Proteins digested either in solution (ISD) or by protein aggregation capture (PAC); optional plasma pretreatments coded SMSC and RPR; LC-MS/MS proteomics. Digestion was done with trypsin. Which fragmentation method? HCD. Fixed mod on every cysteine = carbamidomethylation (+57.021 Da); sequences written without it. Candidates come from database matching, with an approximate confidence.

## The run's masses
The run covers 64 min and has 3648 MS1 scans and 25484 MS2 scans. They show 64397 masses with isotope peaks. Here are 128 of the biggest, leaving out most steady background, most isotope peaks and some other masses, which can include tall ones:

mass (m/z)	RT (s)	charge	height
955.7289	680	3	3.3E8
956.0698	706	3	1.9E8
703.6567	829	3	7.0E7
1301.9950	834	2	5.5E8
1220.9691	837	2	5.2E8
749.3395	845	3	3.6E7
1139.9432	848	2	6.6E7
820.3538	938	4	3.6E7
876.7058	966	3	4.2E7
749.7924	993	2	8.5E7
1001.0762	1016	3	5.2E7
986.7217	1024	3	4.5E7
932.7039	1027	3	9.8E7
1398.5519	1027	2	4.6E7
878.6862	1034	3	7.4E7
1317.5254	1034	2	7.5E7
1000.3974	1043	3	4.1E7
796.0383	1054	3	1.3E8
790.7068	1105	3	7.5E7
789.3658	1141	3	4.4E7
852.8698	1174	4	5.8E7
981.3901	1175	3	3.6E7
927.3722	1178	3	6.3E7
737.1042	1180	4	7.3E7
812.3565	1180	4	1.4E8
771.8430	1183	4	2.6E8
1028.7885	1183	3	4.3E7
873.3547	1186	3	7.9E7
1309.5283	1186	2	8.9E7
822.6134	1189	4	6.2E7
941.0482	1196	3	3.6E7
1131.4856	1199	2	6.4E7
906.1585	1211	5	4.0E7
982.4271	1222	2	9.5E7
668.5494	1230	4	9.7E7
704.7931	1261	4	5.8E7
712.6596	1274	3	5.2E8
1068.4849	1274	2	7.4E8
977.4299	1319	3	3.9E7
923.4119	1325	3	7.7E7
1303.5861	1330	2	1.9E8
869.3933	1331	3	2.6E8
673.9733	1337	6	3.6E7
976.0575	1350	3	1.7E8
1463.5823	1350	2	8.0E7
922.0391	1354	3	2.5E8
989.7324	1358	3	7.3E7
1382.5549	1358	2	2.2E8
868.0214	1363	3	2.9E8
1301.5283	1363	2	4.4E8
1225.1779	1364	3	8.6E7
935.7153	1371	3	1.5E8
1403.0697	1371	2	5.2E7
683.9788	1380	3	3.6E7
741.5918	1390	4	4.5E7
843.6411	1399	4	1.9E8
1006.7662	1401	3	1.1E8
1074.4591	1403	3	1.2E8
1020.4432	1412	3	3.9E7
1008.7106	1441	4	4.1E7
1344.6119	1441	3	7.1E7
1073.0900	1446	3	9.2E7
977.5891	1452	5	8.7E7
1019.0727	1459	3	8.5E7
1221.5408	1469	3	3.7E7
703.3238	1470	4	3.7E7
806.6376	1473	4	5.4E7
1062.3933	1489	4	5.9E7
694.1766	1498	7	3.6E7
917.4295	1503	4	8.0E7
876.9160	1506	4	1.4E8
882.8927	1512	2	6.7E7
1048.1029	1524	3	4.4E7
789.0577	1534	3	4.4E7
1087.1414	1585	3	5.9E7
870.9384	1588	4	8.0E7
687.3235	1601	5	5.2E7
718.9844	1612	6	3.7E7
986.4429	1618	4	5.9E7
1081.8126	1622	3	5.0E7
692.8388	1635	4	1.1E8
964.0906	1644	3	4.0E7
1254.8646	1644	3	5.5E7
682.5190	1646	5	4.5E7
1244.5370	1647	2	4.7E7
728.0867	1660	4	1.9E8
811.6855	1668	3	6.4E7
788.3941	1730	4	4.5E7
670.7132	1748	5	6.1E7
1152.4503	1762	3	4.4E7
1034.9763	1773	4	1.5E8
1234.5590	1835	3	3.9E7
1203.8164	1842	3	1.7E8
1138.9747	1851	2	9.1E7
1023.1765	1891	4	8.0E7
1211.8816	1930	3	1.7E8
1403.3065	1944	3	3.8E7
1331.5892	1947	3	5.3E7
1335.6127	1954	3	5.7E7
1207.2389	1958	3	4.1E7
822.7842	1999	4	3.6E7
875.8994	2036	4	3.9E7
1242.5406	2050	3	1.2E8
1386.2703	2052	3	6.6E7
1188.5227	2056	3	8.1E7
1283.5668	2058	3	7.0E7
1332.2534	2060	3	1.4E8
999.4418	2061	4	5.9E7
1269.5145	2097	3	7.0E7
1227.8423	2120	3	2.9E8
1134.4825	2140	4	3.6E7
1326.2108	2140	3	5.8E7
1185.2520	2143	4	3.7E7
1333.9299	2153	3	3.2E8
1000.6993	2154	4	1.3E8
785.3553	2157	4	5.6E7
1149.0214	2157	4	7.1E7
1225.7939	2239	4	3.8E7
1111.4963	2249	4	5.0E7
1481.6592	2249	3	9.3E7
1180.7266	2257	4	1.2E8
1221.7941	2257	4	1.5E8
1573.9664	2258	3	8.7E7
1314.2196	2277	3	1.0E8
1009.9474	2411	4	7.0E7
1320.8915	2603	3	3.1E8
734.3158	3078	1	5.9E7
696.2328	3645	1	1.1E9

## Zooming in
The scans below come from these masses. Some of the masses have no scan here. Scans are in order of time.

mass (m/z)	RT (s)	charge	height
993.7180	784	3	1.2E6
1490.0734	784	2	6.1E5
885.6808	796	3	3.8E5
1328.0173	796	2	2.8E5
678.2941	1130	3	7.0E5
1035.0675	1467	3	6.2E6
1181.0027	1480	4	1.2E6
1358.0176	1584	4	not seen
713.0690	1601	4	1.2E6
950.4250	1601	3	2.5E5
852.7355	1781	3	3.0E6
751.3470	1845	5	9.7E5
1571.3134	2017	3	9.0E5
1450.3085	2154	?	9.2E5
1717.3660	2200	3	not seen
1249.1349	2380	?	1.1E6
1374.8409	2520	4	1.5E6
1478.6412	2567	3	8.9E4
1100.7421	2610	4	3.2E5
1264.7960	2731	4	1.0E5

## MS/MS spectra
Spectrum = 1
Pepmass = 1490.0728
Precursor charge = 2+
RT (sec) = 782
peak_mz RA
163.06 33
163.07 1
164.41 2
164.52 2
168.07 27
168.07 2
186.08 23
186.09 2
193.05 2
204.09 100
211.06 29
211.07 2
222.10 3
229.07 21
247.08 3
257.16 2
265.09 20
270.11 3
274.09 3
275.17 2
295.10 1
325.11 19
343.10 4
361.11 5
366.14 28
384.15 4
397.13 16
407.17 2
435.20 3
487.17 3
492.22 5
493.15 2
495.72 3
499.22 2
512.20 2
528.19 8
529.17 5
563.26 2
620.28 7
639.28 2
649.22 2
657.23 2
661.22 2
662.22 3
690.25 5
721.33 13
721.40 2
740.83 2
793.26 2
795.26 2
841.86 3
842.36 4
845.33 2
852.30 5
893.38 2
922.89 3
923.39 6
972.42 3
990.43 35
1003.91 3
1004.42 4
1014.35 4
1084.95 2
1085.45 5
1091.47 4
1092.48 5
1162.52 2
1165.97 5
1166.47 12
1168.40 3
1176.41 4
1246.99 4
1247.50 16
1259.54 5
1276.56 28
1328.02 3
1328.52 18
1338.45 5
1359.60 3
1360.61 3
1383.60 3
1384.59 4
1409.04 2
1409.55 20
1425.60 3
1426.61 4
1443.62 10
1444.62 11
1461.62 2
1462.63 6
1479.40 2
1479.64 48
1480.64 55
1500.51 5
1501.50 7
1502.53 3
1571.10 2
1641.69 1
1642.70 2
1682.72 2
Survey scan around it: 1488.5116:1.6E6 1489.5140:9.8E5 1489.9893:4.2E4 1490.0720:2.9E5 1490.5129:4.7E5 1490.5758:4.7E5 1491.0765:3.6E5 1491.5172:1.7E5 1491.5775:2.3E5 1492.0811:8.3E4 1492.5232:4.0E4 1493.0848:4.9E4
Hits:
* NATPGDTGAGCQK plus an N-glycan near 1703 Da; its composition is open (prob. 0.90)
Peak assignments: y2 = 275.17; y3 = 435.20; y4 = 492.22; y5 = 563.26; y6 = 620.28; y7 = 721.33; y9 = 893.38; y10 = 990.43; y10++ = 495.72; y11 = 1091.47; y12 = 1162.52; b2 = 186.09; b10 = 842.36; y2-H2O = 257.16; y10-H2O = 972.42; b2-H2O = 168.07; b3-NH3 = 270.11; ox HexNAc-2H2O = 168.07; ox HexNAc-H2O = 186.08; ox HexNAc = 204.09; ox HexHexNAc = 366.14; ox Hex2HexNAc = 528.19; Y2++ = 841.86; Y3++ = 922.89; Y4++ = 1003.91; Y5++ = 1084.95; Y0 = 1276.56; Y1 = 1479.64; Y2 = 1682.72; internal-PGDTGA = 499.22; Y3++ isotope = 923.39; Y4++ isotope = 1004.42; y11 isotope = 1092.48; Y1 isotope = 1480.64

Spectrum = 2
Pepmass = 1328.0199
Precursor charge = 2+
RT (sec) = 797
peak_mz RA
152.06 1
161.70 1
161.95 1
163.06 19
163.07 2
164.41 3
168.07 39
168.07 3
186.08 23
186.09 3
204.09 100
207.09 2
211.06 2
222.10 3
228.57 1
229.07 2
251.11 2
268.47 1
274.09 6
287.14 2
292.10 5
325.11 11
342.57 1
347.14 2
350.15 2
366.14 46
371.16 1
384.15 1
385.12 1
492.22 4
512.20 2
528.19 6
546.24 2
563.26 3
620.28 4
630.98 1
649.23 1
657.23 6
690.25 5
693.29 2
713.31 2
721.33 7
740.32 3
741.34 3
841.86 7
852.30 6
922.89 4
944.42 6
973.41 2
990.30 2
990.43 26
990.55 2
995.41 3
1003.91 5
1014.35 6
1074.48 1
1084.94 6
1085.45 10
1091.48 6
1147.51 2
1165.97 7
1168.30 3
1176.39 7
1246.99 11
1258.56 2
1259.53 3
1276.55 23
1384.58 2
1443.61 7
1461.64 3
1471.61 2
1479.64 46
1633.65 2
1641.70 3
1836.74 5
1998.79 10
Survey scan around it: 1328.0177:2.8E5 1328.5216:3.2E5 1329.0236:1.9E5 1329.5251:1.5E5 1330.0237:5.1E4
Hits:
* NATPGDTGAGCQK carrying about 1378 Da of N-glycan of unsettled composition (prob. 0.90)
Peak assignments: y4 = 492.22; y5 = 563.26; y6 = 620.28; y7 = 721.33; y10 = 990.43; y11 = 1091.48; y11++ = 546.24; b2 = 186.09; b3 = 287.14; y10-NH3 = 973.41; ox HexNAc-2H2O = 168.07; ox HexNAc-H2O = 186.08; ox HexNAc = 204.09; ox HexHexNAc = 366.14; ox Hex2HexNAc = 528.19; Y1++ = 740.32; Y2++ = 841.86; Y3++ = 922.89; Y4++ = 1003.91; Y5++ = 1084.94; Y0 = 1276.55; Y1 = 1479.64; internal-TPGD = 371.16; Y5++ isotope = 1085.45

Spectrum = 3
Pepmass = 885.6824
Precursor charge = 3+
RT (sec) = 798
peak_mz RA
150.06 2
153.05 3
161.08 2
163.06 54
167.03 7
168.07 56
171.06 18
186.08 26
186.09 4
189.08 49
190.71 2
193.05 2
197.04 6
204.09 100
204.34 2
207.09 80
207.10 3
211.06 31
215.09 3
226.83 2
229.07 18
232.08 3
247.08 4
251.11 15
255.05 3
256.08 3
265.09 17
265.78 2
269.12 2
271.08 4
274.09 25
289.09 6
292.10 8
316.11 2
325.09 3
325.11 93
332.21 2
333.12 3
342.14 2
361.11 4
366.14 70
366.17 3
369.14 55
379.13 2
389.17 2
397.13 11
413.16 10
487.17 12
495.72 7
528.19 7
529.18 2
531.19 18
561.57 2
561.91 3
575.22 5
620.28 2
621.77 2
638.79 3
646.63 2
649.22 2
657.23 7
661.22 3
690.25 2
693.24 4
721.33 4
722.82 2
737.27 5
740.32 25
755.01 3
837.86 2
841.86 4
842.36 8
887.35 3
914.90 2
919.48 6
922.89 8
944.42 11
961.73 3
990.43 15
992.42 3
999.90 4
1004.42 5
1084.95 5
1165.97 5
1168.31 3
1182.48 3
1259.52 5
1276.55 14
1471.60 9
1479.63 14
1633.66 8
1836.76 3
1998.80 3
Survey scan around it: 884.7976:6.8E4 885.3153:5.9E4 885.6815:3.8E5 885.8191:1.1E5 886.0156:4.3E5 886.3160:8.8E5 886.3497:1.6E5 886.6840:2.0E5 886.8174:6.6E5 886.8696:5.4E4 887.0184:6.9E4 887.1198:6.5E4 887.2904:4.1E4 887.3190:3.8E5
Hits:
* NATPGDTGAGCQK carrying about 1378 Da of N-glycan of unsettled composition (prob. 0.90)
Peak assignments: y6 = 620.28; y7 = 721.33; y10 = 990.43; y10++ = 495.72; b2 = 186.09; b10 = 842.36; b3-H2O = 269.12; ox HexNAc-2H2O = 168.07; ox HexNAc-H2O = 186.08; ox HexNAc = 204.09; ox HexHexNAc = 366.14; ox Hex2HexNAc = 528.19; Y2+++ = 561.57; Y0++ = 638.79; Y1++ = 740.32; Y2++ = 841.86; Y3++ = 922.89; Y5++ = 1084.95; Y0 = 1276.55; Y1 = 1479.63; Y2+++ isotope = 561.91

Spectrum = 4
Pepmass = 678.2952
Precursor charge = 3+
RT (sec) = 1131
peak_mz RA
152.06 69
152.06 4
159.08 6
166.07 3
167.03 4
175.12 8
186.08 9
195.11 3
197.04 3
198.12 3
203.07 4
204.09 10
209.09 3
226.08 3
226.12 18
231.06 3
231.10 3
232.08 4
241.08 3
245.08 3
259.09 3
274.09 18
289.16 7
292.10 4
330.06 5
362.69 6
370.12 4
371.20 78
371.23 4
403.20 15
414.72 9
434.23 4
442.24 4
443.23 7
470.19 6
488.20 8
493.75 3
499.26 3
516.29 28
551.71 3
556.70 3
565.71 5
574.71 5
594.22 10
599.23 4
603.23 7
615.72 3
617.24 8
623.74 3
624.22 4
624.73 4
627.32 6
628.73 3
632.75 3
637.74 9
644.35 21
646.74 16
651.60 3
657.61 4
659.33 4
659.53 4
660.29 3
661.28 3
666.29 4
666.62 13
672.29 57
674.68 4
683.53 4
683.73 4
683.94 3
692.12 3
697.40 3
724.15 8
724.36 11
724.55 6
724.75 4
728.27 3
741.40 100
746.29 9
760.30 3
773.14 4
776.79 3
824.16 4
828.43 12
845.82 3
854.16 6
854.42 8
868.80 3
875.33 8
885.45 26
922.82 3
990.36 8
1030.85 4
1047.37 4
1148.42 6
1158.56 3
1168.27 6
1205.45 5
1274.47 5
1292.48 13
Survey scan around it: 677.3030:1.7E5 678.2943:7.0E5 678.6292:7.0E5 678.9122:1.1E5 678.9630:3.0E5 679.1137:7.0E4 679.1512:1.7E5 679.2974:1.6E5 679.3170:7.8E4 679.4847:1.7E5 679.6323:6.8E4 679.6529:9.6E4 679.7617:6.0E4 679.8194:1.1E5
Hits:
* DDKEEEEDGTGSPQLNNR (prob. 0.99)
Peak assignments: y1 = 175.12; y2 = 289.16; y3 = 403.20; y4 = 516.29; y5 = 644.35; y6 = 741.40; y6++ = 371.20; y7 = 828.43; y7++ = 414.72; y8 = 885.45; y8++ = 443.23; y9++ = 493.75; y11 = 1158.56; b2 = 231.06; b4 = 488.20; b5 = 617.24; b6 = 746.29; b7 = 875.33; b8 = 990.36; b9 = 1047.37; b10 = 1148.42; b10++ = 574.71; b11 = 1205.45; b11++ = 603.23; b12 = 1292.48; b12++ = 646.74; y4-NH3 = 499.26; y5-NH3 = 627.32; y6-NH3++ = 362.69; y8-H2O++ = 434.23; b4-H2O = 470.19; b5-H2O = 599.23; b6-H2O = 728.27; b10-H2O++ = 565.71; b11-H2O++ = 594.22; b12-H2O = 1274.47; b12-H2O++ = 637.74; a2 = 203.07; precursor-H2O+++ = 672.29; internal-GT = 159.08; internal-PQ-CO = 198.12; internal-PQ = 226.12; internal-EE-CO = 231.10; internal-EE-H2O = 241.08; internal-ED = 245.08; internal-EE = 259.09

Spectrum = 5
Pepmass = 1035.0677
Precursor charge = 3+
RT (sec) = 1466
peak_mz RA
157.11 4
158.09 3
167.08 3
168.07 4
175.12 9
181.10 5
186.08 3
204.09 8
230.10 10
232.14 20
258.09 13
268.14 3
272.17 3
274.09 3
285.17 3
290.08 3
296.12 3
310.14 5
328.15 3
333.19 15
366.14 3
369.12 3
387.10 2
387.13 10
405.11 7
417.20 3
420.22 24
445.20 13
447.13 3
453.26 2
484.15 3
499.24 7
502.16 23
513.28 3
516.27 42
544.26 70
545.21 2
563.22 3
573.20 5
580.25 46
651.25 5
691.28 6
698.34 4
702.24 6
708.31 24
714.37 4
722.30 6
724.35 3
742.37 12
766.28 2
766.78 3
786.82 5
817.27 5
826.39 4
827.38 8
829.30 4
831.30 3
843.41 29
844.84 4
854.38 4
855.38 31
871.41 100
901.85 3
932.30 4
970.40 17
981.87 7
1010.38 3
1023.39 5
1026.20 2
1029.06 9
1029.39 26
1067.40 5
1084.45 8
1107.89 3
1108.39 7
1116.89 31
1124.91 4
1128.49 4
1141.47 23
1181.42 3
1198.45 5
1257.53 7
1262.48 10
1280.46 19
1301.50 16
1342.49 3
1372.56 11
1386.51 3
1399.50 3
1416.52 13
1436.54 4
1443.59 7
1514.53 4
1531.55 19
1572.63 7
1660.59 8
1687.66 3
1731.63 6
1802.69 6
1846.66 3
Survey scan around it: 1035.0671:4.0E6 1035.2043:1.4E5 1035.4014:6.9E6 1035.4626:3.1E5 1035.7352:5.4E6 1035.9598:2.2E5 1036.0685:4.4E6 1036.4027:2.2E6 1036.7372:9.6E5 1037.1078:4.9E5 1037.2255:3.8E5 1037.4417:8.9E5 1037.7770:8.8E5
Hits:
* RQCVPTEPCEDAEDDCGNDFQCSTGR (prob. 0.99)
Peak assignments: y1 = 175.12; y2 = 232.14; y3 = 333.19; y4 = 420.22; y5 = 580.25; y6 = 708.31; y7 = 855.38; y8 = 970.40; y9 = 1084.45; y10 = 1141.47; y11 = 1301.50; y11++ = 651.25; y12 = 1416.52; y13 = 1531.55; y13++ = 766.28; y14 = 1660.59; y15 = 1731.63; y16 = 1846.66; y19++ = 1116.89; y20++ = 1181.42; y22++ = 1280.46; b2 = 285.17; b3 = 445.20; b4 = 544.26; b6 = 742.37; b7 = 871.41; b9 = 1128.49; b10 = 1257.53; b11 = 1372.56; b12 = 1443.59; b12++ = 722.30; b13 = 1572.63; b13++ = 786.82; b14 = 1687.66; b15 = 1802.69; b15++ = 901.85; b16++ = 981.87; b17++ = 1010.38; b18++ = 1067.40; b19++ = 1124.91; b20++ = 1198.45; b21++ = 1262.48; b22++ = 1342.49; b24++ = 1436.54; y1-H2O = 157.11; y1-NH3 = 158.09; y5-NH3 = 563.22; y6-NH3 = 691.28; y12-NH3 = 1399.50; y13-NH3 = 1514.53; y19-H2O++ = 1107.89; y19-NH3++ = 1108.39; b2-NH3 = 268.14; b6-H2O = 724.35; b7-NH3 = 854.38; a3 = 417.20; a4 = 516.27; a6 = 714.37; a7 = 843.41; precursor-H2O+++ = 1029.06; precursor-NH3+++ = 1029.39; internal-PC-CO = 230.10; internal-PC = 258.09; internal-CE = 290.08; internal-PTE-H2O = 310.14; internal-PTE = 328.15; internal-EPC-H2O = 369.12; internal-CED-H2O = 387.10; internal-EPC = 387.13; internal-CED = 405.11; internal-DCGN = 447.13; internal-PCED = 502.16; internal-PCEDA = 573.20; internal-PCEDAE = 702.24; y13++ isotope = 766.78

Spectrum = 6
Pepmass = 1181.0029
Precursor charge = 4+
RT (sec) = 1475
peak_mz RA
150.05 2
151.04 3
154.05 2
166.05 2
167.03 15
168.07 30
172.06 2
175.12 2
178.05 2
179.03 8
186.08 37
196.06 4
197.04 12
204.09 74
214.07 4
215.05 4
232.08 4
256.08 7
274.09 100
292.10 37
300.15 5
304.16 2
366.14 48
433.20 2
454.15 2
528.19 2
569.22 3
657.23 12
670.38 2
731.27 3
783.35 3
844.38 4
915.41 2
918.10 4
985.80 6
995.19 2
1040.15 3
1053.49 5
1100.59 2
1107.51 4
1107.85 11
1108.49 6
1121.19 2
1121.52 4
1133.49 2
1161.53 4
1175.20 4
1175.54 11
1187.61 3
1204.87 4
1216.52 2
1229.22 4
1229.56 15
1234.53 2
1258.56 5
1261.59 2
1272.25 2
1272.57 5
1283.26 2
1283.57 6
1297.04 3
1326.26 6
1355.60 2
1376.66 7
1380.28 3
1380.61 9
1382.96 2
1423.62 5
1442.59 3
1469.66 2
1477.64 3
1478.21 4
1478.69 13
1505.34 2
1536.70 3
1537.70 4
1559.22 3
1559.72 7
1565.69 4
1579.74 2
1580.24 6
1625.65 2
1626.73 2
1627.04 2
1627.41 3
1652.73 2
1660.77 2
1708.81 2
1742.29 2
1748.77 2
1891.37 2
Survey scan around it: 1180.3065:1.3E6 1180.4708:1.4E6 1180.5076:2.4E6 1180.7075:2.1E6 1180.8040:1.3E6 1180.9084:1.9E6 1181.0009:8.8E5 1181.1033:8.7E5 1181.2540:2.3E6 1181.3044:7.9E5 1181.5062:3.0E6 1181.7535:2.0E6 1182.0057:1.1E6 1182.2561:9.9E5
Hits:
* IGEIKEETTVSPPHTSMAPAQDEER, carrying O-linked sugar of composition HexNAc3Hex3NeuAc3 (+1968.683 Da) at an undetermined site (prob. 0.90)
Peak assignments: y1 = 175.12; y2 = 304.16; y3 = 433.20; y7 = 844.38; y8 = 915.41; y10 = 1133.49; y11 = 1234.53; y14 = 1565.69; y14++ = 783.35; y15 = 1652.73; b3 = 300.15; b6 = 670.38; b10 = 1100.59; b11 = 1187.61; y11-H2O = 1216.52; y21-H2O++ = 1161.53; ox HexNAc-2H2O = 168.07; ox HexNAc-H2O = 186.08; ox HexNAc = 204.09; ox NeuAc-H2O = 274.09; ox NeuAc = 292.10; ox HexHexNAc = 366.14; ox Hex2HexNAc = 528.19; ox HexHexNAcNeuAc = 657.23; Y0+++ = 918.10; Y1+++ = 985.80; Y0++ = 1376.66

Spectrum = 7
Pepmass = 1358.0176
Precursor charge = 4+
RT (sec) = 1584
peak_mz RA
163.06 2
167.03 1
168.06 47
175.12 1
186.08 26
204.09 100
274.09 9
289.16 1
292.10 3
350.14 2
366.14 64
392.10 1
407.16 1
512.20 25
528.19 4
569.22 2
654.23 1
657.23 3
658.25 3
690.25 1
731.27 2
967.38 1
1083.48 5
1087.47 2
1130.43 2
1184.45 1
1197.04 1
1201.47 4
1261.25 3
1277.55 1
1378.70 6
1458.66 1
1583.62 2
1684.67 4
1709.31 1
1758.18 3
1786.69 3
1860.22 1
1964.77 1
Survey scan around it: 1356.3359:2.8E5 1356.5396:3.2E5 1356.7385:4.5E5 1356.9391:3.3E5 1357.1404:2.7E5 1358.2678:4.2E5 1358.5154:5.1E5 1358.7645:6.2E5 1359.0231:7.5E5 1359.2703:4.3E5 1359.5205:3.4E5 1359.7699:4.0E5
Hits: no reliable match

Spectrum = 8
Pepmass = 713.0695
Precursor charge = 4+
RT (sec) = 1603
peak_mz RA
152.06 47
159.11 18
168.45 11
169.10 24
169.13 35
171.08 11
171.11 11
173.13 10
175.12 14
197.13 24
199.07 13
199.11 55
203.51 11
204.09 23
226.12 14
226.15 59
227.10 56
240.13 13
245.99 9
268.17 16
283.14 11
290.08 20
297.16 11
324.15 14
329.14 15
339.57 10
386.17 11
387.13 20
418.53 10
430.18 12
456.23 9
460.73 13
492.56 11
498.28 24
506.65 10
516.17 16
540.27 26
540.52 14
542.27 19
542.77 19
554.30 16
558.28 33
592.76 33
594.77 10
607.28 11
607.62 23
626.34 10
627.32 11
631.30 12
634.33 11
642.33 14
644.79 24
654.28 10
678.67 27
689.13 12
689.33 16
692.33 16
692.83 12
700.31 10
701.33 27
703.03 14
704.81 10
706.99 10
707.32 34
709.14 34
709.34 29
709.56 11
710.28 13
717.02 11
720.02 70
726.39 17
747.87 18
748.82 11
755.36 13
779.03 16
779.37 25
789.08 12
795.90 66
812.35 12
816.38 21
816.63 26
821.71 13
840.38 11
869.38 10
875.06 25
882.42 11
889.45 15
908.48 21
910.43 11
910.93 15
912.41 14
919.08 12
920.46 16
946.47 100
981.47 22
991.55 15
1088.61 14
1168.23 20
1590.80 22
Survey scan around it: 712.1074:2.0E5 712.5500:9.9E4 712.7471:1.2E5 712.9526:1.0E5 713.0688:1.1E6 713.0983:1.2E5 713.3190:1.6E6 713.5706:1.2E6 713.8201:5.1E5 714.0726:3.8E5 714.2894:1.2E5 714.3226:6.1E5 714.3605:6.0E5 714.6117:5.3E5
Hits:
* PECEADDGCPKPPEIAHGYVEHSVR (prob. 0.99)
Peak assignments: y1 = 175.12; y4 = 498.28; y5 = 627.32; y6 = 726.39; y7 = 889.45; y7+++ = 297.16; y8 = 946.47; y9++ = 542.27; y11++ = 634.33; y14 = 1590.80; y14++ = 795.90; y16++ = 908.48; y22+++ = 821.71; y23+++ = 875.06; b2 = 227.10; b3 = 387.13; b4 = 516.17; b18+++ = 654.28; a2 = 199.11; internal-PPE = 324.15; y9++ isotope = 542.77

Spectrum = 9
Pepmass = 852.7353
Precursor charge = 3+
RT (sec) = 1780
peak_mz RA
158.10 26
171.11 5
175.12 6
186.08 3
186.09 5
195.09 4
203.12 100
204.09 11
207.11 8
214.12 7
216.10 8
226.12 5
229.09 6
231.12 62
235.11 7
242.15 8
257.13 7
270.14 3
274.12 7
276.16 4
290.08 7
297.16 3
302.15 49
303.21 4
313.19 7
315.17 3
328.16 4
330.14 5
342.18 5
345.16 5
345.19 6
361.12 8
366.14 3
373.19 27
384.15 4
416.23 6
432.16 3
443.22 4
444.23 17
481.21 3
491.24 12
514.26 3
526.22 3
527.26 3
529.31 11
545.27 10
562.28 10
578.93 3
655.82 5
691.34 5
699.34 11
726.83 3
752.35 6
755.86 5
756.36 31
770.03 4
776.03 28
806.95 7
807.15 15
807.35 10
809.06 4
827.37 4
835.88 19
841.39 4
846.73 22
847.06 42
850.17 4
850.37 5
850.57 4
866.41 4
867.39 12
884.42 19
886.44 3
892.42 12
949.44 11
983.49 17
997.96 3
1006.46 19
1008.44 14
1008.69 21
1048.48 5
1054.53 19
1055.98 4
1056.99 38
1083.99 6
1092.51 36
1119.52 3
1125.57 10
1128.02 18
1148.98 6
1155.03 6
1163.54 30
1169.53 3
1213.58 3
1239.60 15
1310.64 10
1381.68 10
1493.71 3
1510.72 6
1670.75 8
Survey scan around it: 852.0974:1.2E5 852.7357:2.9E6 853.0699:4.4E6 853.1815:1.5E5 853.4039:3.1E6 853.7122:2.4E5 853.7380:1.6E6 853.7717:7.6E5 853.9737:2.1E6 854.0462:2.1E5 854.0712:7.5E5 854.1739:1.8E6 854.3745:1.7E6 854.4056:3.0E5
Hits:
* MVAAATNNLCEAANAAVQGHASQEK (prob. 0.99)
Peak assignments: y2 = 276.16; y4 = 491.24; y5 = 562.28; y6 = 699.34; y7 = 756.36; y8 = 884.42; y9 = 983.49; y10 = 1054.53; y11 = 1125.57; y12 = 1239.60; y13 = 1310.64; y13++ = 655.82; y14 = 1381.68; y14++ = 691.34; y15 = 1510.72; y15++ = 755.86; y16 = 1670.75; y16++ = 835.88; y17++ = 892.42; y18++ = 949.44; y19++ = 1006.46; y20++ = 1056.99; y21++ = 1092.51; y22++ = 1128.02; y23++ = 1163.54; y23+++ = 776.03; y24+++ = 809.06; b2 = 231.12; b3 = 302.15; b4 = 373.19; b5 = 444.23; b6 = 545.27; b9 = 886.44; b20++ = 997.96; y8-H2O = 866.41; y8-NH3 = 867.39; y15-NH3 = 1493.71; y16-NH3++ = 827.37; y20-NH3++ = 1048.48; y21-NH3++ = 1083.99; y22-NH3++ = 1119.52; y23-NH3++ = 1155.03; b6-H2O = 527.26; a2 = 203.12; a4 = 345.19; a5 = 416.23; precursor-H2O+++ = 846.73; precursor-NH3+++ = 847.06; internal-VA = 171.11; internal-AN = 186.09; internal-GH = 195.09; internal-AAA = 214.12; internal-TN = 216.10; internal-NN = 229.09; internal-VAA = 242.15; internal-AAN = 257.13; internal-LC = 274.12; internal-CE = 290.08; internal-VAAA = 313.19; internal-AAAT = 315.17; internal-TNN = 330.14; internal-NNL = 342.18; internal-CEA = 361.12; internal-CEAA = 432.16; internal-TNNL = 443.22

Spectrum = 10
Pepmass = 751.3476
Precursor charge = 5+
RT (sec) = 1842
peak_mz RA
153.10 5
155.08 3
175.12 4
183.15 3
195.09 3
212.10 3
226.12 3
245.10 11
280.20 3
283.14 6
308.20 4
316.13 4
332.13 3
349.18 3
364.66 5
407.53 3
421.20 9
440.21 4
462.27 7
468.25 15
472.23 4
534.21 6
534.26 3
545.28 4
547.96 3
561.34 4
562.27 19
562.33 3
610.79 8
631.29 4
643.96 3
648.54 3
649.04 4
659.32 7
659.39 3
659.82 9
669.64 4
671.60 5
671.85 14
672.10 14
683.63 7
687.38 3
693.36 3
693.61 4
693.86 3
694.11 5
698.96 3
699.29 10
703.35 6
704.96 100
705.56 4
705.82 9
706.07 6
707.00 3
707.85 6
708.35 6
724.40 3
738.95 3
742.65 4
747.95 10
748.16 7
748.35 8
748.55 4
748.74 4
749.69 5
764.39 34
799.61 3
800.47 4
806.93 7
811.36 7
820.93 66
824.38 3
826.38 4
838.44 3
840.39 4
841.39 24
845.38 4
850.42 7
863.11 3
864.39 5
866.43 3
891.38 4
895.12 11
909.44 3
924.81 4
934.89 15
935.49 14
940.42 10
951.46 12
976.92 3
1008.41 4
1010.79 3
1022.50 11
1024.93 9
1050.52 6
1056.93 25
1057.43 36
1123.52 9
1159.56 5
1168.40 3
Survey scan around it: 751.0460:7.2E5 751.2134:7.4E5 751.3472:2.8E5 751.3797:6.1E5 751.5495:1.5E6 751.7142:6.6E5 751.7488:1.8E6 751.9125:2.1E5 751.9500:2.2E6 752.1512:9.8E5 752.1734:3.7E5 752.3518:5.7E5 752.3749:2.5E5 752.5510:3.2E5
Hits:
* DHSHGPPLPQGPPPLLPM(ox)SCSSCQHATFGTNGAQR (prob. 0.99)
Peak assignments: y1 = 175.12; y5 = 545.28; y7 = 703.35; y8 = 850.42; y9 = 951.46; y10 = 1022.50; y11 = 1159.56; y15++ = 811.36; y16++ = 891.38; y17++ = 934.89; y18++ = 1008.41; y19++ = 1056.93; y19+++ = 704.96; y20+++ = 742.65; b5 = 534.21; b6++ = 316.13; b7++ = 364.66; b8 = 841.39; b8++ = 421.20; b11 = 1123.52; b11++ = 562.27; b12++ = 610.79; b12+++ = 407.53; b13++ = 659.32; b14++ = 707.85; b14+++ = 472.23; b15++ = 764.39; b16++ = 820.93; y19-CH4SO++ = 1024.93; precursor-NH3^5 = 747.95; internal-GP = 155.08; internal-PQ = 226.12; internal-PM(ox) = 245.10; internal-PQG = 283.14; internal-PPL = 308.20; internal-PM(ox)S = 332.13; b13++ isotope = 659.82; b14++ isotope = 708.35; precursor-NH3^5 isotope = 748.16; precursor-NH3^5 2nd isotope = 748.35; precursor-NH3^5 3rd isotope = 748.55; y19++ isotope = 1057.43
Probable second peptide in the scan: HGGYQPSDEHKTDLNPDNLQGGDDLDPNYVLSSR/5 at m/z 751.55, with b2 = 195.09; y3 = 349.18; y4 = 462.27; y5 = 561.34; y6 = 724.40; y7 = 838.44; y8 = 935.49; y9 = 1050.52

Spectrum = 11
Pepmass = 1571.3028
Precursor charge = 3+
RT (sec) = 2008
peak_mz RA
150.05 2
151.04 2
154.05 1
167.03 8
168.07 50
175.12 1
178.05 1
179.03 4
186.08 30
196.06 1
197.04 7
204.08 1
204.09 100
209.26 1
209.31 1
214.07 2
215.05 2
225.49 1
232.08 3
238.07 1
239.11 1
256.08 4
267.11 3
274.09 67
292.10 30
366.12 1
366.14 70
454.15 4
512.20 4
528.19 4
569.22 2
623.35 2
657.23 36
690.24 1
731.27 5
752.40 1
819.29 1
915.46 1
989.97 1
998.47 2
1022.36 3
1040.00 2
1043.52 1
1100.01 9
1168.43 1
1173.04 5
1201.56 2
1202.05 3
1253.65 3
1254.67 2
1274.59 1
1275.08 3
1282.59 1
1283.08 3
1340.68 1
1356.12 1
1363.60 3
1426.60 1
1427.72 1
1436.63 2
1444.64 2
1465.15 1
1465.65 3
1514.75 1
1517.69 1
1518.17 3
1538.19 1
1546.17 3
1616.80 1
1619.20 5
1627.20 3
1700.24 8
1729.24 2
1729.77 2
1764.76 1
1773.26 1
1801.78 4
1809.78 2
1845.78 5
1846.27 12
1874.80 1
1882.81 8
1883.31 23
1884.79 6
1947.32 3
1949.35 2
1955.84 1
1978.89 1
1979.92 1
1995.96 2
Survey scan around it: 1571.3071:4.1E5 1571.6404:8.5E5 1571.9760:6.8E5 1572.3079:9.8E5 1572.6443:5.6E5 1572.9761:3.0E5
Hits:
* HEN(HexNAc5Hex6Fuc1NeuAc2)TSSSPIQYEFSLTR (prob. 0.90)
Peak assignments: y1 = 175.12; y5 = 623.35; y6 = 752.40; y7 = 915.46; y8 = 1043.52; y10 = 1253.65; y11 = 1340.68; y12 = 1427.72; y13 = 1514.75; b2 = 267.11; a2 = 239.11; ox HexNAc-2H2O = 168.07; ox HexNAc-H2O = 186.08; ox HexNAc = 204.09; ox NeuAc-H2O = 274.09; ox NeuAc = 292.10; ox HexHexNAc = 366.14; ox HexHexNAcFuc = 512.20; ox Hex2HexNAc = 528.19; ox HexHexNAcNeuAc = 657.23; Y0++ = 998.47; Y1++ = 1100.01; Y1+Fuc++ = 1173.04; Y2++ = 1201.56; Y2+Fuc++ = 1274.59; Y3++ = 1282.59; Y4++ = 1363.60; Y5++ = 1444.64; Y0 = 1995.96; Y2++ isotope = 1202.05; Y2+Fuc++ isotope = 1275.08

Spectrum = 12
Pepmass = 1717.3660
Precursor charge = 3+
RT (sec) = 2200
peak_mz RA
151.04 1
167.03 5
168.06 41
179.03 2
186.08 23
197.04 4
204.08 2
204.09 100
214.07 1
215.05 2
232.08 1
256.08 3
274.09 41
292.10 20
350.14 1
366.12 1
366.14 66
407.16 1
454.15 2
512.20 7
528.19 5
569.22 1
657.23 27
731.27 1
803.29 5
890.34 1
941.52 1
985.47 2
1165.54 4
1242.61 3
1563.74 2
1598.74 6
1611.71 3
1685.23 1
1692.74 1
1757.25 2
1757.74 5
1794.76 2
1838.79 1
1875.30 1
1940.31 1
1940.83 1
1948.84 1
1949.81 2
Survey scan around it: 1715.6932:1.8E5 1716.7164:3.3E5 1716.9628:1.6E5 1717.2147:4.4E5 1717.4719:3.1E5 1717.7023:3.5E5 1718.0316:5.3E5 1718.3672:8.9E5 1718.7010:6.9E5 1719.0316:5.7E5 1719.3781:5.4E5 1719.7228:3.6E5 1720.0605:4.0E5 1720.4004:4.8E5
Hits: no peptide assigned

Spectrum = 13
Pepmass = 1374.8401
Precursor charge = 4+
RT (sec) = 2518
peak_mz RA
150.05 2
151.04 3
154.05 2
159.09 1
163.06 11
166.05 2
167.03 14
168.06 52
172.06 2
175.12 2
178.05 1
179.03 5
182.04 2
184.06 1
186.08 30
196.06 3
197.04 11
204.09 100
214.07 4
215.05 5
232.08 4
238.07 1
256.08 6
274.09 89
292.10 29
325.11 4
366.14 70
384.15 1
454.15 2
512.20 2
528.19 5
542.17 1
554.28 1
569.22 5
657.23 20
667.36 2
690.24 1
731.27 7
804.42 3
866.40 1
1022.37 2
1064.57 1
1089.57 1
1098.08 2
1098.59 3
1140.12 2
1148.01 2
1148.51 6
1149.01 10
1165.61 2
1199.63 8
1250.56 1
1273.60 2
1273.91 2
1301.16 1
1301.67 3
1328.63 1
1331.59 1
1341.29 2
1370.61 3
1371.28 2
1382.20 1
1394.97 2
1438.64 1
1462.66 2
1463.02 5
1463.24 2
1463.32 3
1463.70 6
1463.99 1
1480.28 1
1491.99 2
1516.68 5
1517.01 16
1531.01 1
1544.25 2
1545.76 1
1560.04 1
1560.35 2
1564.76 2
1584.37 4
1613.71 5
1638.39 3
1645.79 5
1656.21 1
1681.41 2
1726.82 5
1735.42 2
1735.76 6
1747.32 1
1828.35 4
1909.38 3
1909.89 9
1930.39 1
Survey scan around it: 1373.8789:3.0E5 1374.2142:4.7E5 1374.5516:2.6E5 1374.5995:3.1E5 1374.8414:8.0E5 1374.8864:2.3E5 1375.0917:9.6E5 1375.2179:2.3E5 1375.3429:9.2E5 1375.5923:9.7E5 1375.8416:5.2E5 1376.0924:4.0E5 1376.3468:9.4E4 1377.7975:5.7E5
Hits:
* LGSFEGLVNLTFIHLQHNR, glycosylated (about 3301 Da of glycan, composition uncertain) (prob. 0.90)
Peak assignments: y1 = 175.12; y4 = 554.28; y5 = 667.36; y6 = 804.42; y8 = 1064.57; y9 = 1165.61; ox HexNAc-2H2O = 168.06; ox HexNAc-H2O = 186.08; ox HexNAc = 204.09; ox NeuAc-H2O = 274.09; ox NeuAc = 292.10; ox HexHexNAc = 366.14; ox HexHexNAcFuc = 512.20; ox Hex2HexNAc = 528.19; ox HexHexNAcNeuAc = 657.23; Y0++ = 1098.08; Y1++ = 1199.63; Y2++ = 1301.16; Y3++ = 1382.20; Y5++ = 1544.25; Y0++ isotope = 1098.59; Y2++ isotope = 1301.67

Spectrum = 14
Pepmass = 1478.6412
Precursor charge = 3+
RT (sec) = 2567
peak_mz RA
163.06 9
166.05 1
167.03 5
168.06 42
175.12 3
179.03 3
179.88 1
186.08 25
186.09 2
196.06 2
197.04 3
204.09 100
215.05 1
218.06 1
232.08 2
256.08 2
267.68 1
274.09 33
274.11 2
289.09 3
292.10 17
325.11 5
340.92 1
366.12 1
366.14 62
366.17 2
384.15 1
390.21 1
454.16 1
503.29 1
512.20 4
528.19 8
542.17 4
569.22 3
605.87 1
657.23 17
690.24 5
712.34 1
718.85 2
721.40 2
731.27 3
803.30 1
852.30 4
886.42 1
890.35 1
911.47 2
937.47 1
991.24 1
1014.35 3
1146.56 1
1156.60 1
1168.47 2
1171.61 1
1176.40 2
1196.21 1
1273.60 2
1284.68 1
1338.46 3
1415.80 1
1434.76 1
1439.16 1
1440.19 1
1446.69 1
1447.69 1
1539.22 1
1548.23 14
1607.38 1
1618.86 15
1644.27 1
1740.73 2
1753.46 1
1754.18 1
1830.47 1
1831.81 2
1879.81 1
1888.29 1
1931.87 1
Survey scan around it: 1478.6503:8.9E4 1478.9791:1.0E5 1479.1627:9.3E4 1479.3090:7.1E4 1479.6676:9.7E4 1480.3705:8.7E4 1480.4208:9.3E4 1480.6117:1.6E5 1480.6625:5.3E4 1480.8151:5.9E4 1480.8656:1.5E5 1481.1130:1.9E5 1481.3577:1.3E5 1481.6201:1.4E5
Hits:
* CGALQGLYTTVDFGTGSNITDAFLSQR plus an N-glycan near 1541 Da; its composition is open, taking the precursor as the M+1 isotope peak (prob. 0.90)
Peak assignments: y1 = 175.12; y3 = 390.21; y4 = 503.29; y6 = 721.40; y8 = 937.47; b2 = 218.06; b3 = 289.09; b11-H2O = 1146.56; ox HexNAc-2H2O = 168.06; ox HexNAc-H2O = 186.08; ox HexNAc = 204.09; ox HexHexNAc = 366.14; ox Hex2HexNAc = 528.19; Y0++ = 1446.69; Y1++ = 1548.23; internal-QG = 186.09

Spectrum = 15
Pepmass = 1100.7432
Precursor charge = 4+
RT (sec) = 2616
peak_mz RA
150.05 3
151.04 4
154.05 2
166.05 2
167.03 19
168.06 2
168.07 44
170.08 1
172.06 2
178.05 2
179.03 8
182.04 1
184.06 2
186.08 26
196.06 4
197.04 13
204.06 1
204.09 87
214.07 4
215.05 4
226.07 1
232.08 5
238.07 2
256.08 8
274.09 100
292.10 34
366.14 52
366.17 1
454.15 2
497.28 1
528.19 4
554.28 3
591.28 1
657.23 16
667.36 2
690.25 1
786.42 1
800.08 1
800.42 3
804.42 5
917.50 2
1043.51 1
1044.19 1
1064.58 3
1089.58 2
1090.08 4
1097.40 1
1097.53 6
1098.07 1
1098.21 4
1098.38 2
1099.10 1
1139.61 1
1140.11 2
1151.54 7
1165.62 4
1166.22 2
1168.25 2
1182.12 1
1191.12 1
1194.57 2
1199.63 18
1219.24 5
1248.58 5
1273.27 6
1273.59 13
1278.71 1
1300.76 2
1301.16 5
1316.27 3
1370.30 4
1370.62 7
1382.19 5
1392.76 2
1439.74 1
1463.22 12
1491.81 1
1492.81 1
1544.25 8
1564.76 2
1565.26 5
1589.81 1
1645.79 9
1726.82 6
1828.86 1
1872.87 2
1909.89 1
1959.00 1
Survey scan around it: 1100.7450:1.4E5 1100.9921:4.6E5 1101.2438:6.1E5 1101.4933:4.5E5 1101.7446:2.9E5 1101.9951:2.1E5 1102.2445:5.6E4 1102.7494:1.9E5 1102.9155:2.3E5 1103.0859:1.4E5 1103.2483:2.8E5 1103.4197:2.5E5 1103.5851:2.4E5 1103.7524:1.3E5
Hits:
* LGSFEGLVN(HexNAc4Hex5NeuAc2)LTFIHLQHNR (prob. 0.90)
Peak assignments: y4 = 554.28; y5 = 667.36; y6 = 804.42; y7 = 917.50; y8 = 1064.58; y9 = 1165.62; y10 = 1278.71; y11 = 1392.76; y12 = 1491.81; b6 = 591.28; ox HexNAc-2H2O = 168.07; ox HexNAc-H2O = 186.08; ox HexNAc = 204.09; ox NeuAc-H2O = 274.09; ox NeuAc = 292.10; ox HexHexNAc = 366.14; ox Hex2HexNAc = 528.19; ox HexHexNAcNeuAc = 657.23; Y1+++ = 800.08; Y1++ = 1199.63; Y2++ = 1301.16; Y3++ = 1382.19; Y4++ = 1463.22; Y5++ = 1544.25; Y1+++ isotope = 800.42; y12 isotope = 1492.81

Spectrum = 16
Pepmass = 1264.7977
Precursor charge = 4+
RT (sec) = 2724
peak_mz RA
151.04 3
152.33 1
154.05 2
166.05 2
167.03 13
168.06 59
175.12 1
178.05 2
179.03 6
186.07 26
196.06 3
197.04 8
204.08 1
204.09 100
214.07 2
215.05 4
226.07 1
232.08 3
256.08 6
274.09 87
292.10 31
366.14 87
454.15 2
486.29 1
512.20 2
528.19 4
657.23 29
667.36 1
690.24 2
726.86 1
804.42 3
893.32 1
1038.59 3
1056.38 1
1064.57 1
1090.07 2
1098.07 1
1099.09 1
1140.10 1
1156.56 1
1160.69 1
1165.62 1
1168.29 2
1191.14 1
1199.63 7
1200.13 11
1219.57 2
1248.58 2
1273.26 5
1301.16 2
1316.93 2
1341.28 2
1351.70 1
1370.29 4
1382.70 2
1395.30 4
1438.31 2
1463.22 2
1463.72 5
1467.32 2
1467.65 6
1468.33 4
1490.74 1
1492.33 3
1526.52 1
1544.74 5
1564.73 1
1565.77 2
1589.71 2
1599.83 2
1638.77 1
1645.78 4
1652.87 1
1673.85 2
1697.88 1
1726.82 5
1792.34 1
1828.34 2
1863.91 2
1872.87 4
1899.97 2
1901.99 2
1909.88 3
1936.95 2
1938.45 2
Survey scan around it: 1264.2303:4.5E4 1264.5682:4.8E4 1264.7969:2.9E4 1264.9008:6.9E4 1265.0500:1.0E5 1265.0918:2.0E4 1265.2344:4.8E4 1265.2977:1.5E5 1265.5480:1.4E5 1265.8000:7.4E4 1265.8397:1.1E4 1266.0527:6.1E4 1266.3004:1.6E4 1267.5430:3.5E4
Hits:
* LGSFEGLVNLTFIHLQHNR plus an N-glycan near 2861 Da; its composition is open (prob. 0.90)
Peak assignments: y1 = 175.12; y5 = 667.36; y6 = 804.42; y8 = 1064.57; y9 = 1165.62; ox HexNAc-2H2O = 168.06; ox HexNAc-H2O = 186.07; ox HexNAc = 204.09; ox NeuAc-H2O = 274.09; ox NeuAc = 292.10; ox HexHexNAc = 366.14; ox Hex2HexNAc = 528.19; ox HexHexNAcNeuAc = 657.23; Y1++ = 1199.63; Y2++ = 1301.16; Y4++ = 1463.22; Y1++ isotope = 1200.13; Y4++ isotope = 1463.72

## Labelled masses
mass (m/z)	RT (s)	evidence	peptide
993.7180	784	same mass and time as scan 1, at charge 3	NATPGDTGAGCQK with an N-glycan of about 1703 Da, composition not settled
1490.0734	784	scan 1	NATPGDTGAGCQK with an N-glycan of about 1703 Da, composition not settled
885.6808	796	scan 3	NATPGDTGAGCQK with an N-glycan of about 1378 Da, composition not settled
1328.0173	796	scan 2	NATPGDTGAGCQK, glycosylated (about 1378 Da of glycan, composition uncertain)
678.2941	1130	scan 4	DDKEEEEDGTGSPQLNNR
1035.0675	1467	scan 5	RQCVPTEPCEDAEDDCGNDFQCSTGR
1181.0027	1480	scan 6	IGEIKEETTVSPPHTSMAPAQDEER plus O-linked sugar of composition HexNAc3Hex3NeuAc3 (+1968.683 Da), site not determined
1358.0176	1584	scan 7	not assigned
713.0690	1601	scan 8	PECEADDGCPKPPEIAHGYVEHSVR
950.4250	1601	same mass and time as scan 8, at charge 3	PECEADDGCPKPPEIAHGYVEHSVR
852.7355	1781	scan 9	MVAAATNNLCEAANAAVQGHASQEK
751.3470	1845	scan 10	DHSHGPPLPQGPPPLLPM(ox)SCSSCQHATFGTNGAQR
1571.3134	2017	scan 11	HEN(HexNAc5Hex6Fuc1NeuAc2)TSSSPIQYEFSLTR
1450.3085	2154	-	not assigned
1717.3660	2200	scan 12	not assigned
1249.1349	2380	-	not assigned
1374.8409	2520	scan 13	LGSFEGLVNLTFIHLQHNR carrying about 3301 Da of N-glycan of unsettled composition
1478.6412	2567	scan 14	CGALQGLYTTVDFGTGSNITDAFLSQR, glycosylated (about 1541 Da of glycan, composition uncertain), taking the precursor as the M+1 isotope peak
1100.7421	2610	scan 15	LGSFEGLVN(HexNAc4Hex5NeuAc2)LTFIHLQHNR
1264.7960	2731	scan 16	LGSFEGLVNLTFIHLQHNR, glycosylated (about 2861 Da of glycan, composition uncertain)